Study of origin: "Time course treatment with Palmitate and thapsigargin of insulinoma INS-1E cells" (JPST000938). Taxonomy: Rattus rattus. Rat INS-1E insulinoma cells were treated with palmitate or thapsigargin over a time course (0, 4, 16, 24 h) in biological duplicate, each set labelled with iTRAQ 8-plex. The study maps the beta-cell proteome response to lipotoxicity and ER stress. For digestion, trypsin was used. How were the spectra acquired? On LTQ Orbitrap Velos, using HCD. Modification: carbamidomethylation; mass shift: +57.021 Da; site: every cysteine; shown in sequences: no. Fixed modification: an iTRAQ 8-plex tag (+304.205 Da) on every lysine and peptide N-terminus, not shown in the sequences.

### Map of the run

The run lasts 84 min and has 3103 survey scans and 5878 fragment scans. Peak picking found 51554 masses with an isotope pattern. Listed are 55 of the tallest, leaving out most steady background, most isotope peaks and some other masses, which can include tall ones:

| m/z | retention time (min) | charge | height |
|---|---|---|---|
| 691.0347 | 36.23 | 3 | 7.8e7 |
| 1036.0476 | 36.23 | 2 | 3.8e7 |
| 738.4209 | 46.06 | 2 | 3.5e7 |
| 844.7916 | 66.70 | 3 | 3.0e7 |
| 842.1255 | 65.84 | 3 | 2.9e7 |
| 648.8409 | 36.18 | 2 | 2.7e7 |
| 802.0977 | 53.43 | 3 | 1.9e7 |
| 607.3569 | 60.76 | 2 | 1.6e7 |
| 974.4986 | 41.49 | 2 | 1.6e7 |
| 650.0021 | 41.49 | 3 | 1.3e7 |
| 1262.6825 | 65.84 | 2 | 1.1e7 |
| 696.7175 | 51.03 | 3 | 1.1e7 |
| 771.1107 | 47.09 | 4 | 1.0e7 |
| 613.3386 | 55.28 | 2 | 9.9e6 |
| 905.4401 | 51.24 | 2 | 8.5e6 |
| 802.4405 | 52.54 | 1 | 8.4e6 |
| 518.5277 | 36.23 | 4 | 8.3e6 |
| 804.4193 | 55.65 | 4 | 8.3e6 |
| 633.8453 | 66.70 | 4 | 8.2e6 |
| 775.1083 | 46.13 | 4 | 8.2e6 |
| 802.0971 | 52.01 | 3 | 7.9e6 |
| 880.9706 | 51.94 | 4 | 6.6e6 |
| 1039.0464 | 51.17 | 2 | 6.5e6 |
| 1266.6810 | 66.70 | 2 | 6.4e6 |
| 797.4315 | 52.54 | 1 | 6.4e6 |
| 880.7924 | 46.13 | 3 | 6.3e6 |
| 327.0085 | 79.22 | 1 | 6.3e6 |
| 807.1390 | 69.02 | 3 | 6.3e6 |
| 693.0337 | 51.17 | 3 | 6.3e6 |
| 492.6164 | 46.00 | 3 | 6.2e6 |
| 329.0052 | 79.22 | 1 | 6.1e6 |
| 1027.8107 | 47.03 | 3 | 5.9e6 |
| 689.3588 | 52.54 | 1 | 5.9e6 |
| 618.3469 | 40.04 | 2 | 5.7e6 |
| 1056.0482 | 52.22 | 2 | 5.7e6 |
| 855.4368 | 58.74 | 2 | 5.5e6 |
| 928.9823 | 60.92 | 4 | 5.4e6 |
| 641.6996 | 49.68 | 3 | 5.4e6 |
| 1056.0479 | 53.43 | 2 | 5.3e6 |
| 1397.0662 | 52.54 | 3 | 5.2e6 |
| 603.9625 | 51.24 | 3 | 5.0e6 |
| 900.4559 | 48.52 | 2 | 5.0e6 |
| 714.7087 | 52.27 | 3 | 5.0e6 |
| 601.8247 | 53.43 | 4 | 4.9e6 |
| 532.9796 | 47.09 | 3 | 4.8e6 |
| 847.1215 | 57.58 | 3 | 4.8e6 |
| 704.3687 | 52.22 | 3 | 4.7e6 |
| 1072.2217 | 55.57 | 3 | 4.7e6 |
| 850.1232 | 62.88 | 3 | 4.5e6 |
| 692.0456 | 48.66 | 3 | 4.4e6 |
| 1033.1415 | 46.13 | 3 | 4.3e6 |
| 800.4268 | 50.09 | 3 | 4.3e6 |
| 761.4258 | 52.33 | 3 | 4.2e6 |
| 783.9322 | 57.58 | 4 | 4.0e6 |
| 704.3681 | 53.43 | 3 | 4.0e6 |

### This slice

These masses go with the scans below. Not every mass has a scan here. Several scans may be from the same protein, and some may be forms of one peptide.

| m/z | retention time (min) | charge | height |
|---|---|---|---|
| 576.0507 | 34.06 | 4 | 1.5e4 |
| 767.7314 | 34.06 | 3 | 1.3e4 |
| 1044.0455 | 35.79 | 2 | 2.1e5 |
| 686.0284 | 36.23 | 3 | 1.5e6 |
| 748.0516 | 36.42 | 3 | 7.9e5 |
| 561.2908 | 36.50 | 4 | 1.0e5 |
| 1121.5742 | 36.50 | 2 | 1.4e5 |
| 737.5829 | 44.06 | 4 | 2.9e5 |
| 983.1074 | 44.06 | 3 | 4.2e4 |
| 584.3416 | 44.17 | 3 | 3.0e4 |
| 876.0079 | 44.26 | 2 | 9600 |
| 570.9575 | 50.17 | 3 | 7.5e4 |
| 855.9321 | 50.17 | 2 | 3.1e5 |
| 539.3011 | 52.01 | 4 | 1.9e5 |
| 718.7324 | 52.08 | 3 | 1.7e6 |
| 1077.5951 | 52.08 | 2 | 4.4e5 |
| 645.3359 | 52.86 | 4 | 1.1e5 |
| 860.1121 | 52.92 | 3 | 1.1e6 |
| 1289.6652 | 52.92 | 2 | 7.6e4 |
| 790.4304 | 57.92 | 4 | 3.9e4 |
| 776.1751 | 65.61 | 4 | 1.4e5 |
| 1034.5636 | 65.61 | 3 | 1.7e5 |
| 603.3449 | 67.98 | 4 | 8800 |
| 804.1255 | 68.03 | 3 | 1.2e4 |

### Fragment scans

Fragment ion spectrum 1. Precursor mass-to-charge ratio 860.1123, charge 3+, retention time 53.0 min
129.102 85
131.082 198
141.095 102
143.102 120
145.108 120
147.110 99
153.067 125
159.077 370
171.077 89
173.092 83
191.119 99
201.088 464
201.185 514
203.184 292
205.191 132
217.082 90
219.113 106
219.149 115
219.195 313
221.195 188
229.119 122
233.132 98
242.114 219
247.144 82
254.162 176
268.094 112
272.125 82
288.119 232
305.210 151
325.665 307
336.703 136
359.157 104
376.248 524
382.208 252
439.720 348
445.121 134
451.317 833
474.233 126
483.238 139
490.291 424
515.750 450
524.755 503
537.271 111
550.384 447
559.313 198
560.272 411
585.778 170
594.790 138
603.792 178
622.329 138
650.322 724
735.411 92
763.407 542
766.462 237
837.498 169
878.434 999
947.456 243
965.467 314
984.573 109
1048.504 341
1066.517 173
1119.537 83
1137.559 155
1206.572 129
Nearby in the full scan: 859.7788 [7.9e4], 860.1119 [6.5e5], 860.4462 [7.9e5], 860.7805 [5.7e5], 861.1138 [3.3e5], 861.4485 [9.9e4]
Possible peptides:
  ANCIDSTASAEAVFASEVK - confident
Protein: rRNA 2'-O-methyltransferase fibrillarin (Fbl, P22509, Rattus norvegicus)
Annotated peaks:
ion	m/z
int. AS-CO	131.082
int. AS	159.077
int. TA	173.092
int. FA-CO	191.119
int. AE	201.088
int. SE	217.082
int. FA	219.113
int. VF-CO	219.149
int. ID	229.119
int. VF	247.144
int. AEA	272.125
int. SAE	288.119
whole tag	305.210
int. ASAE	359.157
b1	376.248
y1	451.317
b2	490.291
y2	550.384
a3	622.329
b3	650.322
a4	735.411
b4	763.407
y4	766.462
y5	837.498
b5	878.434
b6-H2O	947.456
b6	965.467
y6	984.573
b7-H2O	1048.504
b7	1066.517
b8-H2O	1119.537
b8	1137.559
b9-H2O	1206.572

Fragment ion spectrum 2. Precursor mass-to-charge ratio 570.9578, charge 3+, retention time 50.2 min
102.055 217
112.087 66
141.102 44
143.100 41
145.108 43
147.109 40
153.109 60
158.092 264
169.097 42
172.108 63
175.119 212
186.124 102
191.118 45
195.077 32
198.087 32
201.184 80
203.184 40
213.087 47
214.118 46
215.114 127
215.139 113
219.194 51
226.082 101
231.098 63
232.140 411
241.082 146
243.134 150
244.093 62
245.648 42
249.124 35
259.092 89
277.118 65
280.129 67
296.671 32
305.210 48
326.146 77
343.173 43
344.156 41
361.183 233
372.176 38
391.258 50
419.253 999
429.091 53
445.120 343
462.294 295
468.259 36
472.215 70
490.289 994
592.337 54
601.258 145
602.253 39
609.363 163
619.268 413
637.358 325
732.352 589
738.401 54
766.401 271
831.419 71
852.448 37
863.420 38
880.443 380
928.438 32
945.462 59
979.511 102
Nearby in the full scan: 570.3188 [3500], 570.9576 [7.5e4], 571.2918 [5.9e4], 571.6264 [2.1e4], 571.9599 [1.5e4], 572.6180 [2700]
Possible peptides:
  NAFENVLEEEGR - confident
Protein: PDZK1-interacting protein 1 (Pdzk1ip1, Q923S2, Rattus norvegicus)
Annotated peaks:
ion	m/z
immonium E	102.055
immonium R-NH3	112.087
y1-NH3	158.092
y1	175.119
int. NV-CO	186.124
int. NV	214.118
y2-NH3	215.114
int. LE-CO	215.139
int. EN-H2O	226.082
int. EE-CO	231.098
y2	232.140
int. EE-H2O	241.082
int. LE	243.134
int. EN	244.093
int. FE-CO	249.124
int. EE	259.092
int. FE	277.118
whole tag	305.210
y3-H2O	343.173
y3-NH3	344.156
y3	361.183
int. LEE	372.176
a1	391.258
b1	419.253
a2	462.294
y4-H2O	472.215
b2	490.289
y5-H2O	601.258
y5-H2O isotope	602.253
a3	609.363
y5	619.268
b3	637.358
y6	732.352
a4	738.401
b4	766.401
y7	831.419
a5	852.448
b5-NH3	863.420
b5	880.443
y8-NH3	928.438
y8	945.462
b6	979.511

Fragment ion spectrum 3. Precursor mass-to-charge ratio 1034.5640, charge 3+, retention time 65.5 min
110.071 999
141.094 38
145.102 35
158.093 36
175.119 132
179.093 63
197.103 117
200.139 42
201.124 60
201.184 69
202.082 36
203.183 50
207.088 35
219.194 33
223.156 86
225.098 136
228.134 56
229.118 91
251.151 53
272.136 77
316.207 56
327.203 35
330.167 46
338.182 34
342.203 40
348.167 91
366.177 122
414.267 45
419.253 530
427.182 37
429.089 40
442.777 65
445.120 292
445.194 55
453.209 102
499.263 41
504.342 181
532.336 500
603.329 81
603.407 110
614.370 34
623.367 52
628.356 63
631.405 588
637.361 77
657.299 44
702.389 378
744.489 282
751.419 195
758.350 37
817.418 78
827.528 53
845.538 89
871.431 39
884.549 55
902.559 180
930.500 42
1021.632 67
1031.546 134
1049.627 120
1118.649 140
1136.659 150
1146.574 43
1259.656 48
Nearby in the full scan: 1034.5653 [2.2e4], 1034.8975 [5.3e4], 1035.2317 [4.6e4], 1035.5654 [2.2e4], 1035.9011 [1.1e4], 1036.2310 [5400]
Possible peptides:
  NLVLTGFSHIDLIDLDTIDVSNLNR - confident
Protein: SUMO-activating enzyme subunit 2 (Uba2, B1WC32, Rattus norvegicus)
Annotated peaks:
ion	m/z
immonium H	110.071
y1-NH3	158.093
y1	175.119
int. SH-CO	197.103
int. NL-CO	200.139
int. ID-CO	201.124
int. SN	202.082
int. SH-H2O	207.088
int. HI-CO	223.156
int. SH	225.098
int. NL	228.134
int. ID	229.118
int. HI	251.151
y2-NH3	272.136
int. LDT	330.167
int. SHI	338.182
int. IDL	342.203
int. HID	366.177
b1	419.253
int. DLDT	445.194
int. SHID	453.209
y4-NH3	499.263
a2	504.342
b2	532.336
a3	603.407
b9-H2O 2+	628.356
b3	631.405
b9 2+	637.361
y6	702.389
b4	744.489
b11 2+	751.419
y7	817.418
b5-H2O	827.528
b5	845.538
b6-H2O	884.549
b6	902.559
y8	930.500
a7	1021.632
y9	1031.546
b7	1049.627
b8-H2O	1118.649
b8	1136.659
y10	1146.574
y11	1259.656

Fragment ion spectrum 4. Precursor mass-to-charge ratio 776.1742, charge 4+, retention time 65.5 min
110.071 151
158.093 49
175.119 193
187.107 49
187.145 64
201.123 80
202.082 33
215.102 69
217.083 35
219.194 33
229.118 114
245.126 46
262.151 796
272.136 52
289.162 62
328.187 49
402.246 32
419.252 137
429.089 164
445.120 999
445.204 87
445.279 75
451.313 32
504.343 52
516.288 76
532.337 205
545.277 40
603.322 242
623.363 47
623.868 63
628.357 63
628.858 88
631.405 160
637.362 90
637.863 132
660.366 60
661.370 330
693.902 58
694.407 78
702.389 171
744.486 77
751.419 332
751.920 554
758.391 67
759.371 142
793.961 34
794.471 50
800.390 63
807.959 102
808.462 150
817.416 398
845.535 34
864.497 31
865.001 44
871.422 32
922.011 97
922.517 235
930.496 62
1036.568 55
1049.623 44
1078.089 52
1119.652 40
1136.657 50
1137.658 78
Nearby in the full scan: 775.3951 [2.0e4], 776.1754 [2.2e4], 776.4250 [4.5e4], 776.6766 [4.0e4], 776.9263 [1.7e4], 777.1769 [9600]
Same neutral mass as scan 3, in a different charge state and at about the same time. The peaks in common include scan 3's b7, b8, b9 2+, b11 2+, y1, y6, y7 and y8.
Possible peptides:
  NLVLTGFSHIDLIDLDTIDVSNLNR - confident
Protein: SUMO-activating enzyme subunit 2 (Uba2, B1WC32, Rattus norvegicus)
Annotated peaks:
ion	m/z
immonium H	110.071
y1-NH3	158.093
y1	175.119
y2-NH3	272.136
y2	289.162
int. IDV	328.187
y3	402.246
b1	419.252
a2	504.343
y4	516.288
b2	532.337
y5	603.322
b9-H2O 2+	628.357
b9-NH3 2+	628.858
b3	631.405
b9 2+	637.362
b9 2+ isotope	637.863
b10 2+	693.902
b10 2+ isotope	694.407
y6	702.389
b4	744.486
b11 2+	751.419
b11 2+ isotope	751.920
y7-NH3	800.390
b12 2+	807.959
b12 2+ isotope	808.462
y7	817.416
b5	845.535
b13 2+	864.497
b13 2+ isotope	865.001
b14 2+	922.011
y8	930.496
b7	1049.623
b17-NH3 2+	1078.089
b8	1136.657

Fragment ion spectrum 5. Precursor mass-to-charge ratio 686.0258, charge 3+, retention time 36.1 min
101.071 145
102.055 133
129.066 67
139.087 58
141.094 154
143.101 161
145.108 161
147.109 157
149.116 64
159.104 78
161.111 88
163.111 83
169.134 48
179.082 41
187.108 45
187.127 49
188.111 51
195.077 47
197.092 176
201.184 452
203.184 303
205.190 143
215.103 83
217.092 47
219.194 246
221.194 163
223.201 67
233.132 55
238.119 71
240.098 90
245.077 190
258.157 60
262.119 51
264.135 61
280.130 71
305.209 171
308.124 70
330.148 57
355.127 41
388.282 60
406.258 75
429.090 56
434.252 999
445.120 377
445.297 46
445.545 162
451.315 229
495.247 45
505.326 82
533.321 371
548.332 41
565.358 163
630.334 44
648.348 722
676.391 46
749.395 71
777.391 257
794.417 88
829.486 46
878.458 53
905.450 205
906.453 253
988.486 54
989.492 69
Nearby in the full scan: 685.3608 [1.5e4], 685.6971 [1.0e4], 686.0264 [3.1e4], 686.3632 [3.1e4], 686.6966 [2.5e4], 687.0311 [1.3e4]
Possible peptides: unknown

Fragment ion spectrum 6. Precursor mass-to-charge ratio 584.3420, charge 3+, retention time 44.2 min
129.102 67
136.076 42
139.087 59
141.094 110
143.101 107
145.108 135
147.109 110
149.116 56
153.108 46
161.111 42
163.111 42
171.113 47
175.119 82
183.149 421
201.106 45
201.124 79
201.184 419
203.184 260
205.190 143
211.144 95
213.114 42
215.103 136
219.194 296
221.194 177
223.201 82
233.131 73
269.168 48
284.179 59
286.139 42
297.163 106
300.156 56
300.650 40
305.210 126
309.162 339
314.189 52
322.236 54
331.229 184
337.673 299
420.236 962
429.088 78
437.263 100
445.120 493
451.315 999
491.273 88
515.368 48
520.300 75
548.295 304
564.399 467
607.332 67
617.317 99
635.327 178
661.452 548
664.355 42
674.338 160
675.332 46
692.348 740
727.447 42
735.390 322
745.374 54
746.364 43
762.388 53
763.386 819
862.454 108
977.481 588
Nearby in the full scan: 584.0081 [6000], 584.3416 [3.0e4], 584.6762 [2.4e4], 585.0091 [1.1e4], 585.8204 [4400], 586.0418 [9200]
Possible peptides:
  DQSGAVDLPLK - confident
Protein: XIAP associated factor 1 (Xaf1, A0ABK0M5E1, Rattus norvegicus)
Annotated peaks:
ion	m/z
int. AV	171.113
int. LP-CO	183.149
int. LP	211.144
int. VD	215.103
int. AVD	286.139
whole tag	305.210
y3 2+	331.229
b1	420.236
y1	451.315
a2	520.300
b2	548.295
y2	564.399
a3	607.332
b3-H2O	617.317
b3	635.327
y3	661.452
a4	664.355
b4-H2O	674.338
b4-H2O isotope	675.332
b4	692.348
a5	735.390
b5-H2O	745.374
b5-NH3	746.364
b5	763.386
b6	862.454
b7	977.481

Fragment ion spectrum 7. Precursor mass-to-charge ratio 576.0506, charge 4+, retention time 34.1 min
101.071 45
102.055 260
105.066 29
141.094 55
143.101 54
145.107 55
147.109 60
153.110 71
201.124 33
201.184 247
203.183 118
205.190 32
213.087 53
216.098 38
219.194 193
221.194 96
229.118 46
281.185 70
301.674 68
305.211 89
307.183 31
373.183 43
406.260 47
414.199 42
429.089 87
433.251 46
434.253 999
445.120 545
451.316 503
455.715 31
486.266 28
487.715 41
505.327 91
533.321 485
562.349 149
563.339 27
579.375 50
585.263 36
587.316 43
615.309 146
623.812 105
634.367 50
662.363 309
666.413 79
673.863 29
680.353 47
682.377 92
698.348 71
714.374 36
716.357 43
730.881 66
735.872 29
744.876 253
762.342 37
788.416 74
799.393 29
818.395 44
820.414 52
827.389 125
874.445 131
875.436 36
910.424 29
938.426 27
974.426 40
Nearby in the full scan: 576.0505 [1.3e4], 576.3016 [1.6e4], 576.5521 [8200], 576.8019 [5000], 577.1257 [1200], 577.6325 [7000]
Possible peptides:
  EVEPDTRDLEM(ox)SQK - confident
Protein: Cell division cycle associated 5 (Cdca5, A0ABK0L4M5, Rattus norvegicus)
Annotated peaks:
ion	m/z
immonium Q	101.071
immonium E	102.055
int. VE-CO	201.124
int. PD	213.087
int. SQ	216.098
int. VE	229.118
whole tag	305.211
int. DTR	373.183
a1	406.260
b1	434.253
y1	451.316
int. TRDL	486.266
a2	505.327
b2	533.321
y2-NH3	562.349
y2	579.375
int. PDTRD	585.263
b8 2+	623.812
a3	634.367
b3	662.363
y3	666.413
b9 2+	680.353
y9-CH4SO 2+	682.377
int. PDTRDL	698.348
y9 2+	714.374
b10-H2O 2+	735.872
b10 2+	744.876
y11-CH4SO 2+	788.416
b11 2+	818.395
y11 2+	820.414
b5	874.445
b5 isotope	875.436

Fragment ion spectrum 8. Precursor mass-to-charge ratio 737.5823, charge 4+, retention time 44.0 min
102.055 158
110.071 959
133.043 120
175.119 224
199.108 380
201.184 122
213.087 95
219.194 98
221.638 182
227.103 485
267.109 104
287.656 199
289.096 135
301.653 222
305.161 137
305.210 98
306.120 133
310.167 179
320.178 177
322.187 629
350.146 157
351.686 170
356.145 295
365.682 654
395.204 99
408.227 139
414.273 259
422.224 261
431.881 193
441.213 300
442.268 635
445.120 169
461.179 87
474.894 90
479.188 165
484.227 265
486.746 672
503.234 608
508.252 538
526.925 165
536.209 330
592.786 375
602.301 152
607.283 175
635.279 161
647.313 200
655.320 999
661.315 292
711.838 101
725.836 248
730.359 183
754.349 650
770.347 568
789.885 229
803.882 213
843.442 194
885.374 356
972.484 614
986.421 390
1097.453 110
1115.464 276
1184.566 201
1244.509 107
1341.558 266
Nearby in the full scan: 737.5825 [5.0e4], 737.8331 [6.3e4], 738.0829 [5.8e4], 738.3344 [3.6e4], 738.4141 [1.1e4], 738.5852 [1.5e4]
Possible peptides:
  HCQLEPDHEGVPEETDDFGEFR - confident
Protein: Transportin 3 (Tnpo3, D4AAM0, Rattus norvegicus)
Annotated peaks:
ion	m/z
immonium E	102.055
immonium H	110.071
immonium C(cam)	133.043
y1	175.119
int. EP-CO	199.108
int. PD	213.087
b1 2+	221.638
int. EP	227.103
int. HE	267.109
int. CQ	289.096
b2 2+	301.653
y2-NH3	305.161
whole tag	305.210
y2	322.187
int. PDH	350.146
int. PEE	356.145
b3 2+	365.682
a1	414.273
b4 2+	422.224
b8 3+	441.213
b1	442.268
int. EPDH	479.188
b9 3+	484.227
b5 2+	486.746
b10 3+	503.234
y4	508.252
int. PDHEG	536.209
b7 2+	592.786
b2	602.301
int. PDHEGV	635.279
y5	655.320
b8 2+	661.315
b9 2+	725.836
b3	730.359
b10 2+	754.349
y6	770.347
b11 2+	803.882
b4	843.442
y7	885.374
b5	972.484
y8	986.421
y9-H2O	1097.453
y9	1115.464
b7	1184.566
y10	1244.509
y11	1341.558

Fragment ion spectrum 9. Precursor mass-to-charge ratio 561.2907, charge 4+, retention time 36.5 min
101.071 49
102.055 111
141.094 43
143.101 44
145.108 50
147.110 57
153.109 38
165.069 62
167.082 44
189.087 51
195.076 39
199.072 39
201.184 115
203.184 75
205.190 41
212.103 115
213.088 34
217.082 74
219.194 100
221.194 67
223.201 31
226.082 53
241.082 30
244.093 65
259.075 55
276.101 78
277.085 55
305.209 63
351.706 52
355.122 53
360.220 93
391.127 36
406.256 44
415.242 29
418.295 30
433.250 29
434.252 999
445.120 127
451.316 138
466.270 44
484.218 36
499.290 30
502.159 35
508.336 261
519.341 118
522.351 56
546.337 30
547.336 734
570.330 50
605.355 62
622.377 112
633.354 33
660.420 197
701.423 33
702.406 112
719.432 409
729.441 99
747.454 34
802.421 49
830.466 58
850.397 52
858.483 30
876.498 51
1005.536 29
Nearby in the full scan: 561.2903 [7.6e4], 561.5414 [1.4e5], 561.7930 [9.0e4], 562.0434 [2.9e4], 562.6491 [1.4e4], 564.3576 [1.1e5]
Possible peptides:
  EILSEENEM(ox)QPNGK - confident
Protein: Long-chain-fatty-acid--CoA ligase 4 (Acsl4, O35547, Rattus norvegicus)
Annotated peaks:
ion	m/z
immonium Q	101.071
immonium E	102.055
int. SE-CO	189.087
int. SE-H2O	199.072
int. PN	212.103
int. SE	217.082
int. EN-H2O	226.082
int. EN	244.093
int. EM(ox)-H2O	259.075
int. M(ox)Q	276.101
int. EM(ox)	277.085
whole tag	305.209
y4-NH3 2+	351.706
y4 2+	360.220
int. NEM(ox)	391.127
a1	406.256
b1	434.252
y1	451.316
y2	508.336
a2	519.341
b2	547.336
y3-NH3	605.355
y3	622.377
b3	660.420
y4-H2O	701.423
y4-NH3	702.406
y4	719.432
b4-H2O	729.441
b4	747.454
y5-NH3	830.466
b5-H2O	858.483
b5	876.498
b6	1005.536

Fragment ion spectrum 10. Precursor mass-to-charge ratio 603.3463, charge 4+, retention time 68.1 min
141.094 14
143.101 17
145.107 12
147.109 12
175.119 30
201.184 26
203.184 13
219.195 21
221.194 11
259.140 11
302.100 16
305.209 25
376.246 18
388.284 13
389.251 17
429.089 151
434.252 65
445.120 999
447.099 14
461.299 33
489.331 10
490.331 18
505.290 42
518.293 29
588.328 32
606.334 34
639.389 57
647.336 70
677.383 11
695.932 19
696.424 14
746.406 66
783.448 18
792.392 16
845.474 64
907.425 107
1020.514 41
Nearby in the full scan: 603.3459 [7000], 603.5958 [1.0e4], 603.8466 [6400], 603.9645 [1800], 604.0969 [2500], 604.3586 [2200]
Possible peptides:
  EATADDLIKVVEELTR - confident
Protein: DNA damage-binding protein 1 (Ddb1, Q9ESW0, Rattus norvegicus)
Annotated peaks:
ion	m/z
y1	175.119
y2-NH3	259.140
int. ADD	302.100
whole tag	305.209
y3	389.251
b1	434.252
b2	505.290
y4	518.293
b3-H2O	588.328
b3	606.334
y8 2+	639.389
y5	647.336
b4	677.383
y9 2+	695.932
y9 2+ isotope	696.424
y6	746.406
b9 2+	783.448
b5	792.392
y7	845.474
b6	907.425
b7	1020.514

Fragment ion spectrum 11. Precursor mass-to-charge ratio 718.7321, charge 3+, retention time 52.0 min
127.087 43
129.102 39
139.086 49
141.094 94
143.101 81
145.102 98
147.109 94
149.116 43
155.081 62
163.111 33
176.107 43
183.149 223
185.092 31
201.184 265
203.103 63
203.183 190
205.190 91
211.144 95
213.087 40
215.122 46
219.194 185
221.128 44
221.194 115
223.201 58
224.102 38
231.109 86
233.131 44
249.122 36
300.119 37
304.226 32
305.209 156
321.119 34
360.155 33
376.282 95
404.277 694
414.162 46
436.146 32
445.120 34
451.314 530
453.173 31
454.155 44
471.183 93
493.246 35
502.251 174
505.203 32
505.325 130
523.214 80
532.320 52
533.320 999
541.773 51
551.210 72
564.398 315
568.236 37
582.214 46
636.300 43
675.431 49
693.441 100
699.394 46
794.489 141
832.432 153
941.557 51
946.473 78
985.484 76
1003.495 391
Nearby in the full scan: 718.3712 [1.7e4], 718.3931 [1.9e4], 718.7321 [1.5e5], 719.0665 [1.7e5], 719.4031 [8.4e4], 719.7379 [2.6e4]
Possible peptides:
  VEPSDNGPLFTELK - confident
Protein: non-specific serine/threonine protein kinase (Vrk1, A0A8I5XW39, Rattus norvegicus)
Annotated peaks:
ion	m/z
int. GP-CO	127.087
int. GP	155.081
int. PL-CO	183.149
int. PS	185.092
int. PL	211.144
int. FT-CO	221.128
int. FT-H2O	231.109
int. FT	249.122
int. PSD	300.119
whole tag	305.209
a1	376.282
b1	404.277
int. PSDN	414.162
y1	451.314
int. PSDNG	471.183
a2	505.325
b2	533.320
y2	564.398
int. PSDNGP	568.236
y3-H2O	675.431
y3	693.441
b4-H2O	699.394
y4	794.489
b5	832.432
y5	941.557
b6	946.473
b7-H2O	985.484
b7	1003.495

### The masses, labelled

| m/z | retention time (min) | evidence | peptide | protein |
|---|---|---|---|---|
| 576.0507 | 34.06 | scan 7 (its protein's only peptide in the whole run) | EVEPDTRDLEM(ox)SQK | Cdca5 (rests on one peptide) |
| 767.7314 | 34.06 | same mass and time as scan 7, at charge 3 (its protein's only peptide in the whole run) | EVEPDTRDLEM(ox)SQK | Cdca5 (rests on one peptide) |
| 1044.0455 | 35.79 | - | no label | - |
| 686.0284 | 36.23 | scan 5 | no label | - |
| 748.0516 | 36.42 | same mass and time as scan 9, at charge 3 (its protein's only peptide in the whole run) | EILSEENEM(ox)QPNGK | Acsl4 (rests on one peptide) |
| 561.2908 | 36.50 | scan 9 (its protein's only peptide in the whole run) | EILSEENEM(ox)QPNGK | Acsl4 (rests on one peptide) |
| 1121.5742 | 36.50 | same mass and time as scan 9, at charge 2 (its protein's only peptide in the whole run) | EILSEENEM(ox)QPNGK | Acsl4 (rests on one peptide) |
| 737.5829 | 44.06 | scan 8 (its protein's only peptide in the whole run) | HCQLEPDHEGVPEETDDFGEFR | Tnpo3 (rests on one peptide) |
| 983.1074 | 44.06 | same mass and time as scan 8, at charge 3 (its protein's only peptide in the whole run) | HCQLEPDHEGVPEETDDFGEFR | Tnpo3 (rests on one peptide) |
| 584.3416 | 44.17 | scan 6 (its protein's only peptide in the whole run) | DQSGAVDLPLK | Xaf1 (rests on one peptide) |
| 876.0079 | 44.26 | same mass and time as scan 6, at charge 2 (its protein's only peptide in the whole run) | DQSGAVDLPLK | Xaf1 (rests on one peptide) |
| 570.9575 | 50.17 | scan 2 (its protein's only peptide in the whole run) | NAFENVLEEEGR | Pdzk1ip1 (rests on one peptide) |
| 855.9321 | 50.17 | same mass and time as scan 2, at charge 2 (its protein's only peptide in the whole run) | NAFENVLEEEGR | Pdzk1ip1 (rests on one peptide) |
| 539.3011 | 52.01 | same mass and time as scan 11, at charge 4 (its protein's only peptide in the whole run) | VEPSDNGPLFTELK | Vrk1 (rests on one peptide) |
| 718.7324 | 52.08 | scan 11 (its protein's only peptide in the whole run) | VEPSDNGPLFTELK | Vrk1 (rests on one peptide) |
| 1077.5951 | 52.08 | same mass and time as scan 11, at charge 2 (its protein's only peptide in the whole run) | VEPSDNGPLFTELK | Vrk1 (rests on one peptide) |
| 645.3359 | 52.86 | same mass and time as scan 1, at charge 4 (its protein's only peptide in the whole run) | ANCIDSTASAEAVFASEVK | Fbl (rests on one peptide) |
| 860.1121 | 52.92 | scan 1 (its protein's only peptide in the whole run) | ANCIDSTASAEAVFASEVK | Fbl (rests on one peptide) |
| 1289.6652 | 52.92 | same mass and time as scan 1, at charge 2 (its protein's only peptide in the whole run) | ANCIDSTASAEAVFASEVK | Fbl (rests on one peptide) |
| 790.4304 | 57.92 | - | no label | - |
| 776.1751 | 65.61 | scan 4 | NLVLTGFSHIDLIDLDTIDVSNLNR | Uba2 |
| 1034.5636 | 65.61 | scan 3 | NLVLTGFSHIDLIDLDTIDVSNLNR | Uba2 |
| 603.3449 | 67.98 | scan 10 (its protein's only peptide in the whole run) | EATADDLIKVVEELTR | Ddb1 (rests on one peptide) |
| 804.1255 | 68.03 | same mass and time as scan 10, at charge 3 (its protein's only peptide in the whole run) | EATADDLIKVVEELTR | Ddb1 (rests on one peptide) |